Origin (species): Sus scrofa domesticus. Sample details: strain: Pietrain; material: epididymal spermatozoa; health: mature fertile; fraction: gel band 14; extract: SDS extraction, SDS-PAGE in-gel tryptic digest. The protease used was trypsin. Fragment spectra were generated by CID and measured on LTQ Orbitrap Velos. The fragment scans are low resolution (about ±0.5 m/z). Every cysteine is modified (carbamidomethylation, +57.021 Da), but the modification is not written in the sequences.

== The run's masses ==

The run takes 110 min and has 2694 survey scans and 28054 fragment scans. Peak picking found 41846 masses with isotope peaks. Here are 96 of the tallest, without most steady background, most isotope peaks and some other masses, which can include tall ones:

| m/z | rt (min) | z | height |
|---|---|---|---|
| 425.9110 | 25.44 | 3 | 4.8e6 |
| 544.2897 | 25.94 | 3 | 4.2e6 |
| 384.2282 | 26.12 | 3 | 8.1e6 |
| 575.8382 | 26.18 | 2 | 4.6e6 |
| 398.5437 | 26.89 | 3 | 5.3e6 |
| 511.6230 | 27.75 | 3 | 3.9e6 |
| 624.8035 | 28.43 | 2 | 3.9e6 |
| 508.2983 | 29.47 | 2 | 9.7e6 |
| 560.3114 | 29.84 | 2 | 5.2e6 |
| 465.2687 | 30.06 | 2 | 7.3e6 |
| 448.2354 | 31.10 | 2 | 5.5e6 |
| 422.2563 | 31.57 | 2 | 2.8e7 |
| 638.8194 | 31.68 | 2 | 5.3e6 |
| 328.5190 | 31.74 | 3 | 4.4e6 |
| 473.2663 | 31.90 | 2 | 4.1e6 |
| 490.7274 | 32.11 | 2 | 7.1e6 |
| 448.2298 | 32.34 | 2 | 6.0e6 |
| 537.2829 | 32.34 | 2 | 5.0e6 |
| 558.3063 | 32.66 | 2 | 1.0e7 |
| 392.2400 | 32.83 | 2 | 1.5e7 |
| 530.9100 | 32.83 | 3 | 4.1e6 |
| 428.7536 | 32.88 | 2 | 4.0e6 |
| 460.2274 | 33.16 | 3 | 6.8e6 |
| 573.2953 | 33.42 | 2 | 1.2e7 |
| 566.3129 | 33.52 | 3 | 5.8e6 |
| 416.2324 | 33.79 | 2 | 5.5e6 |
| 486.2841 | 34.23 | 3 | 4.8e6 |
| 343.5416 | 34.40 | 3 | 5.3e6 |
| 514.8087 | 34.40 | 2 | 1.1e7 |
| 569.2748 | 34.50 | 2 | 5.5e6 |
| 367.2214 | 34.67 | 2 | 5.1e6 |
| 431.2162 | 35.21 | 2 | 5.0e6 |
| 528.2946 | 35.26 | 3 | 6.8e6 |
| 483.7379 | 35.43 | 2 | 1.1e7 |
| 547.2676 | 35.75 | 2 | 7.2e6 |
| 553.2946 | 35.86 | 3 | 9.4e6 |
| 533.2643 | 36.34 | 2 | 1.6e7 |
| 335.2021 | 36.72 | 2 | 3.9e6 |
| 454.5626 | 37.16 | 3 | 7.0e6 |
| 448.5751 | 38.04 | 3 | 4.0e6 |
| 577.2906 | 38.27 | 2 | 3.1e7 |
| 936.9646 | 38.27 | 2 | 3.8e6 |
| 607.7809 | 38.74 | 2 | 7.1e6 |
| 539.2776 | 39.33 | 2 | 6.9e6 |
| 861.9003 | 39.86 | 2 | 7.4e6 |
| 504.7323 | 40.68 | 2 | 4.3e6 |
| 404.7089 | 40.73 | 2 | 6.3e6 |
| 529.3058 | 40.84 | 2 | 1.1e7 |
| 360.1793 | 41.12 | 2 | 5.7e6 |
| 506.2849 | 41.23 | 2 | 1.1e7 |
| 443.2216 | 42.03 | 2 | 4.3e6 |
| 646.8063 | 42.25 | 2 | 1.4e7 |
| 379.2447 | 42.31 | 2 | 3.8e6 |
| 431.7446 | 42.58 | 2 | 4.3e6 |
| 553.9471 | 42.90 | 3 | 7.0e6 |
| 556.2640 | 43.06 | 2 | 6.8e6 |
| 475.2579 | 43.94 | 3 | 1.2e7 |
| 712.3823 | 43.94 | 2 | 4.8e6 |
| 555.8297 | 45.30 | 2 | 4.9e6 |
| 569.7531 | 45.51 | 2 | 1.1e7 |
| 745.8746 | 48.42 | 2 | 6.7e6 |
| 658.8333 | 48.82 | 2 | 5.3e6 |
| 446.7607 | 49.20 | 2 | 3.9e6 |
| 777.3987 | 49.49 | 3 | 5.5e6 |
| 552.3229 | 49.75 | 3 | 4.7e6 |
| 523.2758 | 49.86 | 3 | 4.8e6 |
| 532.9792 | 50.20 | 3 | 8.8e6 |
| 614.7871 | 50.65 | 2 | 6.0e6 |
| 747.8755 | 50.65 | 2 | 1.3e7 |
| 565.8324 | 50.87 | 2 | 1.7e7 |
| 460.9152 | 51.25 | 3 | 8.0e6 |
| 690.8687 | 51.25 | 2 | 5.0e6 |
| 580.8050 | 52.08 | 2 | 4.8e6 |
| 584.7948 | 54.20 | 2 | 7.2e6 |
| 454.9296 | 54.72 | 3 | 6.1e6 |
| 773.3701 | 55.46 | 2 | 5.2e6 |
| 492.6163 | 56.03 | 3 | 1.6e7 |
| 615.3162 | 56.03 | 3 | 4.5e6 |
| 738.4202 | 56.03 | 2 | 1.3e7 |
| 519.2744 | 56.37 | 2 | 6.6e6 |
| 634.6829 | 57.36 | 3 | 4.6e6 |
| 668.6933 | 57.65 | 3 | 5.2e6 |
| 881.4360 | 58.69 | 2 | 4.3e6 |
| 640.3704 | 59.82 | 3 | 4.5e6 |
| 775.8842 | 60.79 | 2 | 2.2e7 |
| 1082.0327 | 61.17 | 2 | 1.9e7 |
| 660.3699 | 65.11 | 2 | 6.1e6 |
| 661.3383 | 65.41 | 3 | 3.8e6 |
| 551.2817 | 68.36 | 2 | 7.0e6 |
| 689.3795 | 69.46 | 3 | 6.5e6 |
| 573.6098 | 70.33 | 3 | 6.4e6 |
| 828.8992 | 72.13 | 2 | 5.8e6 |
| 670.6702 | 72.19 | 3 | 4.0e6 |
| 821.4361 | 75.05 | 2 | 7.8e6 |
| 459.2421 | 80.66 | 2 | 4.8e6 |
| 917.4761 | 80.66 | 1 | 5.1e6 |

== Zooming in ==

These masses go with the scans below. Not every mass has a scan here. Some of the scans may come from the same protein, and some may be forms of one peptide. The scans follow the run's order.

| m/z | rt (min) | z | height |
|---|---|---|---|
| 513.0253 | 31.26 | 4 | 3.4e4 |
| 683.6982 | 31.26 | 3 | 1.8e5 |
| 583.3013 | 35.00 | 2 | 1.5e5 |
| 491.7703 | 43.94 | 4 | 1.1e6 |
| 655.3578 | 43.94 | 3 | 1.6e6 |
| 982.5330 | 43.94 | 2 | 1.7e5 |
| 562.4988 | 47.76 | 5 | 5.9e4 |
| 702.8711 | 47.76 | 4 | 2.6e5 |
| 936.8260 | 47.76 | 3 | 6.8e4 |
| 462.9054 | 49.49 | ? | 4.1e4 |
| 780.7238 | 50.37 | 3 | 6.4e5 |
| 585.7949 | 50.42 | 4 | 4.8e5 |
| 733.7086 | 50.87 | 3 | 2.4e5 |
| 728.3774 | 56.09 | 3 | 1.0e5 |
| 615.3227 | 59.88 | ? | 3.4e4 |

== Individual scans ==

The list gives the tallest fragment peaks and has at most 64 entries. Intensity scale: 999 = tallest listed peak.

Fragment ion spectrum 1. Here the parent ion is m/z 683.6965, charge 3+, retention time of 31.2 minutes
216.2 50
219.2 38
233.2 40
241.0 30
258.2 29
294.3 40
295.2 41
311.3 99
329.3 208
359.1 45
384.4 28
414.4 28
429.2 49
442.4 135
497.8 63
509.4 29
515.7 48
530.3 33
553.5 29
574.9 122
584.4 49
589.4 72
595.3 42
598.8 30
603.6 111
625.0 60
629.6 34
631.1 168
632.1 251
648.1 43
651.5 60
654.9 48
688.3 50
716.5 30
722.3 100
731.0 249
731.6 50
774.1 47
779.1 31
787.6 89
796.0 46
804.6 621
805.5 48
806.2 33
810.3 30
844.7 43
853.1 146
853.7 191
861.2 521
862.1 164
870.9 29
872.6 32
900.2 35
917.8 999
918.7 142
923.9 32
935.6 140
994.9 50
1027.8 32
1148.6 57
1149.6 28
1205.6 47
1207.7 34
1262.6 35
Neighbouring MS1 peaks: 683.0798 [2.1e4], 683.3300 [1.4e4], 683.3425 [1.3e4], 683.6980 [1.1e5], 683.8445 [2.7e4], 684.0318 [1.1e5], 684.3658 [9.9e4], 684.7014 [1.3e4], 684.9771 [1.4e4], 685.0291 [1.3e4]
Peptide matches:
1) SKIIFVVGGPGSGKGTQCEK - 99%
From: Adenylate kinase isoenzyme 1 (AK1, P00571)
Assigned peaks:
- 216.2: b2+
- 258.2: y2-H2O+
- 311.3: b3-H2O+
- 329.3: b3+
- 442.4: b4+
- 497.8: y9++
- 574.9: y11++
- 589.4: b5+
- 603.6: y12++
- 632.1: y13++
- 722.3: y6+ or y15-H2O++
- 731.0: y15++
- 787.6: b7+
- 804.6: y16++
- 844.7: b8+
- 861.2: y17++
- 917.8: y18++
- 1148.6: y11+
- 1149.6: y11+ 13C
- 1205.6: y12+
- 1262.6: y13+

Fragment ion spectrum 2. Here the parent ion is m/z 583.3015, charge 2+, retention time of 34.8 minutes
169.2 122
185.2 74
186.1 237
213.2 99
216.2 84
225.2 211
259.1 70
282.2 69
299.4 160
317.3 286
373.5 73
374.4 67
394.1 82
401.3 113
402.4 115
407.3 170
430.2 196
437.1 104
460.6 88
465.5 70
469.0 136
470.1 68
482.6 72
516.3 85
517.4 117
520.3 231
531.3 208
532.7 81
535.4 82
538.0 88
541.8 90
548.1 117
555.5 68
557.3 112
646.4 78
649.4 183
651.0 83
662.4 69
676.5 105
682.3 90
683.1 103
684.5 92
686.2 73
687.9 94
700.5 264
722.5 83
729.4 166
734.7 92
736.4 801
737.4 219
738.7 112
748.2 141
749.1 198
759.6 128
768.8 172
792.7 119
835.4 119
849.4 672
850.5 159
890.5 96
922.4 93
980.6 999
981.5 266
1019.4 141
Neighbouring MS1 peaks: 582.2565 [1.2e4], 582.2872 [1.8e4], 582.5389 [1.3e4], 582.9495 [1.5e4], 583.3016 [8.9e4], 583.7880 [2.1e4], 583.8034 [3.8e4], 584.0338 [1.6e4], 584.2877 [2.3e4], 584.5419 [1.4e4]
Peptide matches:
1) GKMLSEIMEK - 99%
From: Adenylate kinase isoenzyme 1 (AK1, P00571)
Assigned peaks:
- 169.2: b2-NH3+
- 186.1: b2+
- 317.3: b3+
- 402.4: a4+
- 407.3: y3+
- 430.2: b4+
- 517.4: b5+
- 520.3: y4+
- 646.4: b6+
- 649.4: y5+
- 736.4: y6+
- 737.4: y6+ 13C
- 759.6: b7+
- 849.4: y7+
- 850.5: y7+ 13C
- 890.5: b8+
- 980.6: y8+
- 981.5: y8+ 13C
- 1019.4: b9+

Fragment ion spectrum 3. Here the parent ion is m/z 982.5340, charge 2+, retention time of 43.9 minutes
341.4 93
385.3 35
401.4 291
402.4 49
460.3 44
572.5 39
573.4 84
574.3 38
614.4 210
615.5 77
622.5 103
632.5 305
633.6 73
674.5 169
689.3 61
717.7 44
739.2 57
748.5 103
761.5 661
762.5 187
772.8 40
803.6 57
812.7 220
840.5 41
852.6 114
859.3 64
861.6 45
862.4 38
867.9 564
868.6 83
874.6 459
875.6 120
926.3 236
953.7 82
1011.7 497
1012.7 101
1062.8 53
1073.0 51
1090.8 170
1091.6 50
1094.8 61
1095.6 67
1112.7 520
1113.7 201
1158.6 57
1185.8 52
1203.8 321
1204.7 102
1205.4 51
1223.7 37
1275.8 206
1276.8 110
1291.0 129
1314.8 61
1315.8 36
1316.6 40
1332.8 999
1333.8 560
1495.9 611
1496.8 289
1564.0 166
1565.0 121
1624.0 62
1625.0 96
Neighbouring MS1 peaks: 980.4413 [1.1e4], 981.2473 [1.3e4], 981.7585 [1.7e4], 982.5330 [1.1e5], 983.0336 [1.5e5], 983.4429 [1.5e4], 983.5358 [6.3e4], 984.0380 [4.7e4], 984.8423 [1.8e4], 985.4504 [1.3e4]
Peptide matches:
1) IVQKYGYTHLSTGDLLR - 99%
From: Adenylate kinase isoenzyme 1 (AK1, P00571)
Assigned peaks:
- 341.4: b3+
- 401.4: y3+
- 402.4: y3+ 13C
- 573.4: y5+
- 574.3: y5+ 13C
- 614.4: b5-H2O+
- 632.5: b5+
- 633.6: b5+ 13C
- 674.5: y6+
- 689.3: b6+
- 748.5: y13++
- 761.5: y7+
- 762.5: y7+ 13C
- 803.6: y14-H2O++
- 812.7: y14++
- 852.6: b7+
- 874.6: y8+
- 875.6: y8+ 13C
- 926.3: y16++
- 953.7: b8+
- 1011.7: y9+
- 1012.7: y9+ 13C
- 1090.8: b9+
- 1091.6: b9+ 13C
- 1094.8: y10-H2O+
- 1095.6: y10-NH3+
- 1112.7: y10+
- 1113.7: y10+ 13C
- 1185.8: b10-H2O+
- 1203.8: b10+
- 1204.7: b10+ 13C
- 1275.8: y11+
- 1276.8: y11+ 13C
- 1314.8: y12-H2O+
- 1332.8: y12+
- 1333.8: y12+ 13C
- 1495.9: y13+
- 1496.8: y13+ 13C
- 1564.0: b14+
- 1565.0: b14+ 13C
- 1624.0: y14+

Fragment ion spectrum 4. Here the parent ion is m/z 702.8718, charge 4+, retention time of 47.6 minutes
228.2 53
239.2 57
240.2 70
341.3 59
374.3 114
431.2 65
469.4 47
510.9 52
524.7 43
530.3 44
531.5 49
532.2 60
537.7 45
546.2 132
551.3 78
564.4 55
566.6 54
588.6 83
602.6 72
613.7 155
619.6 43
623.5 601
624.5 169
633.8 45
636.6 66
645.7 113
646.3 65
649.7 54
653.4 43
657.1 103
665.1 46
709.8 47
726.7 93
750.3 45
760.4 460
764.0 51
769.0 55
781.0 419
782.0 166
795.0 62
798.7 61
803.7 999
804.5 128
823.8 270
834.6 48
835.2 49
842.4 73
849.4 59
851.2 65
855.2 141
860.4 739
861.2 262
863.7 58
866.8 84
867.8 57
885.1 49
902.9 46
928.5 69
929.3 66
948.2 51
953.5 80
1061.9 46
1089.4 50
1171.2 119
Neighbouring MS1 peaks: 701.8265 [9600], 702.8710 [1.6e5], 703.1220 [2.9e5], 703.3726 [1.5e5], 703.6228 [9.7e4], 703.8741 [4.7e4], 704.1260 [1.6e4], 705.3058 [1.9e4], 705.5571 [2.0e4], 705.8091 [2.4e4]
Peptide matches:
1) IVQKYGYTHLSTGDLLRAEVSSGSAR - 99%
From: Adenylate kinase isoenzyme 1 (AK1, P00571)
Assigned peaks:
- 228.2: y2-H2O+
- 341.3: b3+
- 469.4: b4+
- 546.2: y6-H2O+ or b9++
- 564.4: y6+
- 623.5: y12++
- 645.7: b11++
- 726.7: y21+++
- 781.0: y22+++
- 803.7: y16++
- 823.8: y23+++
- 855.2: b24+++
- 860.4: y17++
- 928.5: y18++
- 953.5: b8+

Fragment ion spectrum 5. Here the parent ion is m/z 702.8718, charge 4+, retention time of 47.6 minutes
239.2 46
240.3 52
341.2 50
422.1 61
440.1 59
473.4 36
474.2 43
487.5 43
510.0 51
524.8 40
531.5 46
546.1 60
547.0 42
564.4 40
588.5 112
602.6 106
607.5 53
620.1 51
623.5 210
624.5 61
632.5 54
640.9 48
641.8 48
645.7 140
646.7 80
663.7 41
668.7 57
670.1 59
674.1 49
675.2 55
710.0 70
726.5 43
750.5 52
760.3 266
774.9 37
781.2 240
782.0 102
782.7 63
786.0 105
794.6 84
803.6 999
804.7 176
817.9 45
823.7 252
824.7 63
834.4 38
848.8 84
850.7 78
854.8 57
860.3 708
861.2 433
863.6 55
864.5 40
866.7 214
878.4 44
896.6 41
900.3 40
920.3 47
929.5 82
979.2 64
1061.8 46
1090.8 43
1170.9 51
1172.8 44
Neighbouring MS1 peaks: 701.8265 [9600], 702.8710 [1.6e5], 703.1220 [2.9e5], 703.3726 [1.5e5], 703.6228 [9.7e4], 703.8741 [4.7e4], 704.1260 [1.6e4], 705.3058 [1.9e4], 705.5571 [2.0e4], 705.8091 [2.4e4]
Same precursor as scan 4 and at about the same time. Shared peaks include that scan's b3+, b11++, y6+, y12++, y16++, y17++, y22+++ and y23+++.
Peptide matches:
1) IVQKYGYTHLSTGDLLRAEVSSGSAR - 99%
From: Adenylate kinase isoenzyme 1 (AK1, P00571)
Assigned peaks:
- 341.2: b3+
- 564.4: y6+
- 602.6: b10++
- 623.5: y12++
- 632.5: b5+
- 645.7: b11++
- 760.3: y15++
- 781.2: y22+++
- 794.6: y16-H2O++
- 803.6: y16++
- 823.7: y23+++
- 860.3: y17++
- 979.2: y19++

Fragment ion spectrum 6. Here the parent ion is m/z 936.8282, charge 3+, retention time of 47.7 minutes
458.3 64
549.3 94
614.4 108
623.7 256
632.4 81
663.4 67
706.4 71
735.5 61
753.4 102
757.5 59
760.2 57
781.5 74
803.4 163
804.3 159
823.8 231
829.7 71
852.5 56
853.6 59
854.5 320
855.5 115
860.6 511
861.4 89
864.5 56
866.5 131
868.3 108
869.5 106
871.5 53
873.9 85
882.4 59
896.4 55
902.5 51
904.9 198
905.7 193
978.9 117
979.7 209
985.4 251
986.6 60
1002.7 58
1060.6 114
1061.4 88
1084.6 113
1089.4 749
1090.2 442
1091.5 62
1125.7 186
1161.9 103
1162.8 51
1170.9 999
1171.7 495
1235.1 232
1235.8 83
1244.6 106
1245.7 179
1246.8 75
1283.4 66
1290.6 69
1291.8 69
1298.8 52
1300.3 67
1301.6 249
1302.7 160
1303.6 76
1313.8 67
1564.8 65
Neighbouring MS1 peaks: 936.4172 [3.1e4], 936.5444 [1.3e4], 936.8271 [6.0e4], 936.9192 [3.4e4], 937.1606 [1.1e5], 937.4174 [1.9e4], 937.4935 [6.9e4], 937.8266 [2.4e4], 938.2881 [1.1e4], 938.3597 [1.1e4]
The same neutral mass as scan 4, in a different charge state and at about the same time. Shared peaks include scan 4's y12++, y16++ and y23+++.
Peptide matches:
1) IVQKYGYTHLSTGDLLRAEVSSGSAR - 90%
From: Adenylate kinase isoenzyme 1 (AK1, P00571)
Assigned peaks:
- 614.4: b5-H2O+
- 623.7: y12++
- 632.4: b5+
- 663.4: y7+
- 760.2: y15++
- 803.4: y16++
- 823.8: y23+++
- 852.5: b7+
- 866.5: y24+++
- 978.9: y19++
- 1060.6: y20++
- 1089.4: y21++
- 1170.9: y22++
- 1235.1: y23++
- 1245.7: y12+
- 1246.8: y12+ 13C
- 1290.6: b11+
- 1298.8: y24++

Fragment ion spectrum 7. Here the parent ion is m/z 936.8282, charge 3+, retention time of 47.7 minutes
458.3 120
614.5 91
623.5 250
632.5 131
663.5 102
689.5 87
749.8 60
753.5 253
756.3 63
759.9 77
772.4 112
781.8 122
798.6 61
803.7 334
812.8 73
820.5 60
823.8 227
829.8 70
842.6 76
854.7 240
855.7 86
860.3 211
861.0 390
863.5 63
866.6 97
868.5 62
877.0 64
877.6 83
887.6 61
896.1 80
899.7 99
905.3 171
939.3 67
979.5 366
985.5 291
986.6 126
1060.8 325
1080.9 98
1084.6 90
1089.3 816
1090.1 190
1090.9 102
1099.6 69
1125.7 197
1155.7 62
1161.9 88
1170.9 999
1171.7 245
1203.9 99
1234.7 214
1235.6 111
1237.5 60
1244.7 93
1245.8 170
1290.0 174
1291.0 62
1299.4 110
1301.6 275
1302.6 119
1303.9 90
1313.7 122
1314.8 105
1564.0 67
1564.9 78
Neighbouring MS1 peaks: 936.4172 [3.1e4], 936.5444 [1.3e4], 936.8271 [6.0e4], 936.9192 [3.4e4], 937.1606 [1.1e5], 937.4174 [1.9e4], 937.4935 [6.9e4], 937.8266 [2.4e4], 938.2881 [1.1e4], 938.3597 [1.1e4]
Same precursor as scan 6 and at about the same time. Recurring here: that scan's y12++, y15++, y16++, y20++, y21++, y22++, y23++ and y23+++.
Peptide matches:
1) IVQKYGYTHLSTGDLLRAEVSSGSAR - 90%
From: Adenylate kinase isoenzyme 1 (AK1, P00571)
Assigned peaks:
- 614.5: b5-H2O+
- 623.5: y12++
- 632.5: b5+
- 663.5: y7+
- 689.5: b6+
- 759.9: y15++
- 803.7: y16++
- 823.8: y23+++
- 860.3: y17++
- 863.5: y9+
- 979.5: y19++
- 1060.8: y20++
- 1089.3: y21++
- 1170.9: y22++
- 1203.9: b10+
- 1234.7: y23++
- 1245.8: y12+
- 1564.0: b14+
- 1564.9: b14+ 13C

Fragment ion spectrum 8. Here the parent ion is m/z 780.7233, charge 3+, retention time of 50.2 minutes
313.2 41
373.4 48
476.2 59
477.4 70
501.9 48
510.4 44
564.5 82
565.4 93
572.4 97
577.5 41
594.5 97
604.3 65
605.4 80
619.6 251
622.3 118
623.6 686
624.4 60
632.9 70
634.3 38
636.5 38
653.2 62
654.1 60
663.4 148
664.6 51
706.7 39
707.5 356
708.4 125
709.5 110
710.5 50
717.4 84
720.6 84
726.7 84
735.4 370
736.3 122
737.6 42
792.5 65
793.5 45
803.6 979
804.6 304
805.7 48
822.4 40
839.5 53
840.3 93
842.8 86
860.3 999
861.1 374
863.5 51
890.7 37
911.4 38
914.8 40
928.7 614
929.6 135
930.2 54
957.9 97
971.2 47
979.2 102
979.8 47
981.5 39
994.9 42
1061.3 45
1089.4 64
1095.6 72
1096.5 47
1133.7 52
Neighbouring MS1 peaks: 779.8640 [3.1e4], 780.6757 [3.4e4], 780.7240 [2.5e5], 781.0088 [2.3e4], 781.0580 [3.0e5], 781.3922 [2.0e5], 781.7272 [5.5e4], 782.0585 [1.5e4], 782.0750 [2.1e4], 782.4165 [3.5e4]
Relative to scan 4, the neutral mass is about 468.31 Da lighter. The peaks in common include that scan's y6+, y12++, y16++, y17++, y18++ and y21+++.
Peptide matches:
1) YGYTHLSTGDLLRAEVSSGSAR - 99%
From: Adenylate kinase isoenzyme 1 (AK1, P00571)
Assigned peaks:
- 477.4: y5+
- 564.5: y6+
- 604.3: b5-H2O+
- 619.6: y18+++
- 622.3: b5+
- 623.6: y12++
- 663.4: y7+
- 664.6: y7+ 13C
- 707.5: y20+++
- 717.4: b6-H2O+
- 726.7: y21+++
- 735.4: b6+
- 736.3: b6+ 13C
- 792.5: y8+
- 803.6: y16++
- 822.4: b7+
- 839.5: b15++
- 860.3: y17++
- 863.5: y9+
- 928.7: y18++
- 979.2: y19++
- 1089.4: y21++
- 1095.6: b10+
- 1096.5: b10+ 13C

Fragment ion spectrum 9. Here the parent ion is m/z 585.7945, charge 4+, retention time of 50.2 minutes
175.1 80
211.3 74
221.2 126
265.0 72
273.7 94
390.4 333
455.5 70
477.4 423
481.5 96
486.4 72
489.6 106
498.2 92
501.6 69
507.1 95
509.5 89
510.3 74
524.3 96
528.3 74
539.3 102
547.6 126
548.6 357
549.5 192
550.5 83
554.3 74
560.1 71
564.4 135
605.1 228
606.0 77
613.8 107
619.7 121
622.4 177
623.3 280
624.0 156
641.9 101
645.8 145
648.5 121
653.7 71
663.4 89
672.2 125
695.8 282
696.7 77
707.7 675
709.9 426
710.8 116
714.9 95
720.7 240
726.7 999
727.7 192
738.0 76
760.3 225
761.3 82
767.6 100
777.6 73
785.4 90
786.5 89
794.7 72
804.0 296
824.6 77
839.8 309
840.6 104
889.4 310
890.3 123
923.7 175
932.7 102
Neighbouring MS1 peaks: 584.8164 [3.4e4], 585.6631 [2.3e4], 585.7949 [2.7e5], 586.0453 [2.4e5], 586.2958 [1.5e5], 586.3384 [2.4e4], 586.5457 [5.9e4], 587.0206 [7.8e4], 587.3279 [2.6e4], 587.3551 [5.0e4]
The same neutral mass as scan 8, at another charge and at about the same time. Shared peaks include scan 8's b5+, b15++, y5+, y6+, y7+, y12++, y20+++ and y21+++.
Peptide matches:
1) YGYTHLSTGDLLRAEVSSGSAR - 99%
From: Adenylate kinase isoenzyme 1 (AK1, P00571)
Assigned peaks:
- 175.1: y1+
- 221.2: b2+
- 390.4: y4+
- 477.4: y5+
- 548.6: b10++
- 564.4: y6+
- 605.1: b11++
- 622.4: b5+
- 623.3: y12++
- 663.4: y7+
- 672.2: y13-H2O++
- 707.7: y20+++
- 709.9: y14++
- 726.7: y21+++
- 760.3: y15++
- 794.7: y16-H2O++
- 839.8: b15++
- 889.4: b16++
- 923.7: b17-H2O++ or b8+
- 932.7: b17++

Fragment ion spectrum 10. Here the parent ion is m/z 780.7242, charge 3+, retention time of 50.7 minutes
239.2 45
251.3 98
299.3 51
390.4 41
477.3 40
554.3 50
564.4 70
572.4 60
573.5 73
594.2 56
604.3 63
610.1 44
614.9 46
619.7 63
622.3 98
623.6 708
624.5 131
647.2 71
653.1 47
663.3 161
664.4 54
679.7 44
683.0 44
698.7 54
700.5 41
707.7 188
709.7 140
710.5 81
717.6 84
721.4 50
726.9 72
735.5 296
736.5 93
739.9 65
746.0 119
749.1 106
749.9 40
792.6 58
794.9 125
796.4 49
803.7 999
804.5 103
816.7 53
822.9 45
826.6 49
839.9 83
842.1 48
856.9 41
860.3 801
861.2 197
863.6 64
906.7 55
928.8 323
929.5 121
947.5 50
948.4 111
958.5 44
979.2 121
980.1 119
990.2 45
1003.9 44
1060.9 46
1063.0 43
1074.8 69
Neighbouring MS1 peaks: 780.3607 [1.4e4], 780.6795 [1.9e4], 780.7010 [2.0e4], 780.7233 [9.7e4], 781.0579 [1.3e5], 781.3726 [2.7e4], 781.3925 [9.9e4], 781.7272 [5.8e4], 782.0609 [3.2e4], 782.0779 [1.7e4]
The same neutral mass as scan 9, at another charge and at about the same time. The peaks in common include scan 9's b15++, y4+, y5+, y6+, y7+, y12++, y14++ and y20+++.
Peptide matches:
1) YGYTHLSTGDLLRAEVSSGSAR - 99%
From: Adenylate kinase isoenzyme 1 (AK1, P00571)
Assigned peaks:
- 390.4: y4+
- 477.3: y5+
- 564.4: y6+
- 604.3: b5-H2O+
- 622.3: b5+
- 623.6: y12++
- 663.3: y7+
- 664.4: y7+ 13C
- 707.7: y20+++
- 709.7: y14++
- 735.5: b6+
- 736.5: b6+ 13C
- 794.9: y16-NH3++ or y16-H2O++
- 803.7: y16++
- 839.9: b15++
- 860.3: y17++
- 863.6: y9+
- 928.8: y18++
- 979.2: y19++

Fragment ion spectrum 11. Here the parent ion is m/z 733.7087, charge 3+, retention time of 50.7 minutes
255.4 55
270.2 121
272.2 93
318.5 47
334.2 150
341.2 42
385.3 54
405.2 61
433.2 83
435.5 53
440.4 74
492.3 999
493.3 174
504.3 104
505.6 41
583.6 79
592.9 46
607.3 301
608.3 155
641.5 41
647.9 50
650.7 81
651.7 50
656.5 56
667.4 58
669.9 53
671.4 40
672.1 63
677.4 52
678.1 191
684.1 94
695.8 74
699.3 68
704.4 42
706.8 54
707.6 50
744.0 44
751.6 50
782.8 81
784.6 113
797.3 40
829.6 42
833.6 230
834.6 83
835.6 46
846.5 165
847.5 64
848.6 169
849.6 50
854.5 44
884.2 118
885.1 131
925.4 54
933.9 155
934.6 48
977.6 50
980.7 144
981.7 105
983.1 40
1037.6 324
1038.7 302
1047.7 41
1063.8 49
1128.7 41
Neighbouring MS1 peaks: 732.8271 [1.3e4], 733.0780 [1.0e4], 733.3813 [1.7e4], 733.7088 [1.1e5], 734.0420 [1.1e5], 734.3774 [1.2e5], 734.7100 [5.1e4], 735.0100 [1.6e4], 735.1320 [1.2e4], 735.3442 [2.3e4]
Peptide matches:
1) DAM[Oxidation]VAKVDTSKGFLIDGYPR - 99%
From: Adenylate kinase isoenzyme 1 (AK1, P00571)
Assigned peaks:
- 272.2: y2+
- 334.2: b3+
- 405.2: a4+
- 433.2: b4+
- 492.3: y4+
- 493.3: y4+ 13C
- 504.3: b5+
- 607.3: y5+
- 608.3: y5+ 13C
- 677.4: y12++
- 684.1: b13++
- 784.6: y14++
- 833.6: y7+
- 834.6: y7+ 13C
- 846.5: b8+
- 847.5: b8+ 13C
- 848.6: y15++
- 854.5: b16++
- 884.2: y16++
- 933.9: y17++
- 980.7: y8+
- 981.7: y8+ 13C
- 1037.6: y9+

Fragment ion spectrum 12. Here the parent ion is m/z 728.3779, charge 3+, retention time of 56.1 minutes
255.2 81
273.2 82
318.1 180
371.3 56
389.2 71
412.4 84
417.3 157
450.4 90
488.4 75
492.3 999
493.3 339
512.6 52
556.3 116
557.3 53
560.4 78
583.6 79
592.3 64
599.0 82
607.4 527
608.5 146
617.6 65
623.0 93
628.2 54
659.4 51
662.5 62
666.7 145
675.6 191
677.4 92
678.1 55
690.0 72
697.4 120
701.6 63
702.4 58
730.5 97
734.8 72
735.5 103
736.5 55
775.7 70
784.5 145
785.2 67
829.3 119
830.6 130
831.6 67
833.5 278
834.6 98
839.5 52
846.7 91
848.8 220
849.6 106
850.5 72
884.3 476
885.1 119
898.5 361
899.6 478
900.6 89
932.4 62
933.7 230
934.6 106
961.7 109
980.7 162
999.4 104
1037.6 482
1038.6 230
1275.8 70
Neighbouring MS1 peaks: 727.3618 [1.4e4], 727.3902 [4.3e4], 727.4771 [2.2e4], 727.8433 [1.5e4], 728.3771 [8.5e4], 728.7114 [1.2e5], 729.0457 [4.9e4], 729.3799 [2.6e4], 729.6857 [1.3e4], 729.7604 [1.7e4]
Compared with scan 11, this peptide measures about 15.99 Da lighter. Recurring here: scan 11's y7+, y8+, y9+, y12++, y14++, y15++, y16++ and y17++. Moved by the same mass, divided by the ion's charge: scan 11's b3+ to 318.1, b5+ to 488.4, b8+ to 830.6, b16++ to 846.7.
Peptide matches:
1) DAMVAKVDTSKGFLIDGYPR - 99%
From: Adenylate kinase isoenzyme 1 (AK1, P00571)
Assigned peaks:
- 255.2: y2-NH3+
- 318.1: b3+
- 417.3: b4+ or y3-H2O+
- 488.4: b5+
- 492.3: y4+
- 493.3: y4+ 13C
- 583.6: y10++
- 607.4: y5+
- 608.5: y5+ 13C
- 623.0: y17+++
- 677.4: y12++
- 697.4: b7-H2O+
- 734.8: y13++
- 784.5: y14++
- 830.6: b8+
- 831.6: b8+ 13C
- 833.5: y7+
- 834.6: y7+ 13C
- 839.5: y15-H2O++
- 846.7: b16++
- 848.8: y15++
- 884.3: y16++
- 933.7: y17++
- 980.7: y8+
- 999.4: y18++
- 1037.6: y9+
- 1038.6: y9+ 13C

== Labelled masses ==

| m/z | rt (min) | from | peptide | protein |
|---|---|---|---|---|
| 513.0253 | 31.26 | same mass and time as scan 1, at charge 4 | SKIIFVVGGPGSGKGTQCEK | AK1 |
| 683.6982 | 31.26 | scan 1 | SKIIFVVGGPGSGKGTQCEK | AK1 |
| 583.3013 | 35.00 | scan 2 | GKMLSEIMEK | AK1 |
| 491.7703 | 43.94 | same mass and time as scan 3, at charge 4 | IVQKYGYTHLSTGDLLR | AK1 |
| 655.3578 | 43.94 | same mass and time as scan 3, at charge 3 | IVQKYGYTHLSTGDLLR | AK1 |
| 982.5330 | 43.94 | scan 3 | IVQKYGYTHLSTGDLLR | AK1 |
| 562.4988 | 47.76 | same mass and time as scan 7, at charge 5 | IVQKYGYTHLSTGDLLRAEVSSGSAR | AK1 |
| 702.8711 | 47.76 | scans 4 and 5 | IVQKYGYTHLSTGDLLRAEVSSGSAR | AK1 |
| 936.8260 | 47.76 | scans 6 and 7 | IVQKYGYTHLSTGDLLRAEVSSGSAR | AK1 |
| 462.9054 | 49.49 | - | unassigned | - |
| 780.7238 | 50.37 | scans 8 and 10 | YGYTHLSTGDLLRAEVSSGSAR | AK1 |
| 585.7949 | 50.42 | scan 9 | YGYTHLSTGDLLRAEVSSGSAR | AK1 |
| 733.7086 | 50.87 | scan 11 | DAM[Oxidation]VAKVDTSKGFLIDGYPR | AK1 |
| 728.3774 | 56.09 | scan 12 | DAMVAKVDTSKGFLIDGYPR | AK1 |
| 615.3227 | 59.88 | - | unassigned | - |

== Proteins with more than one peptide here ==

- Scans 1, 2, 3, 4, 5, 6, 7, 8, 9, 10, 11 and 12: 6 peptides of Adenylate kinase isoenzyme 1 (AK1, P00571). These scans cover residues 8-63 and 78-97 of its 194 residues.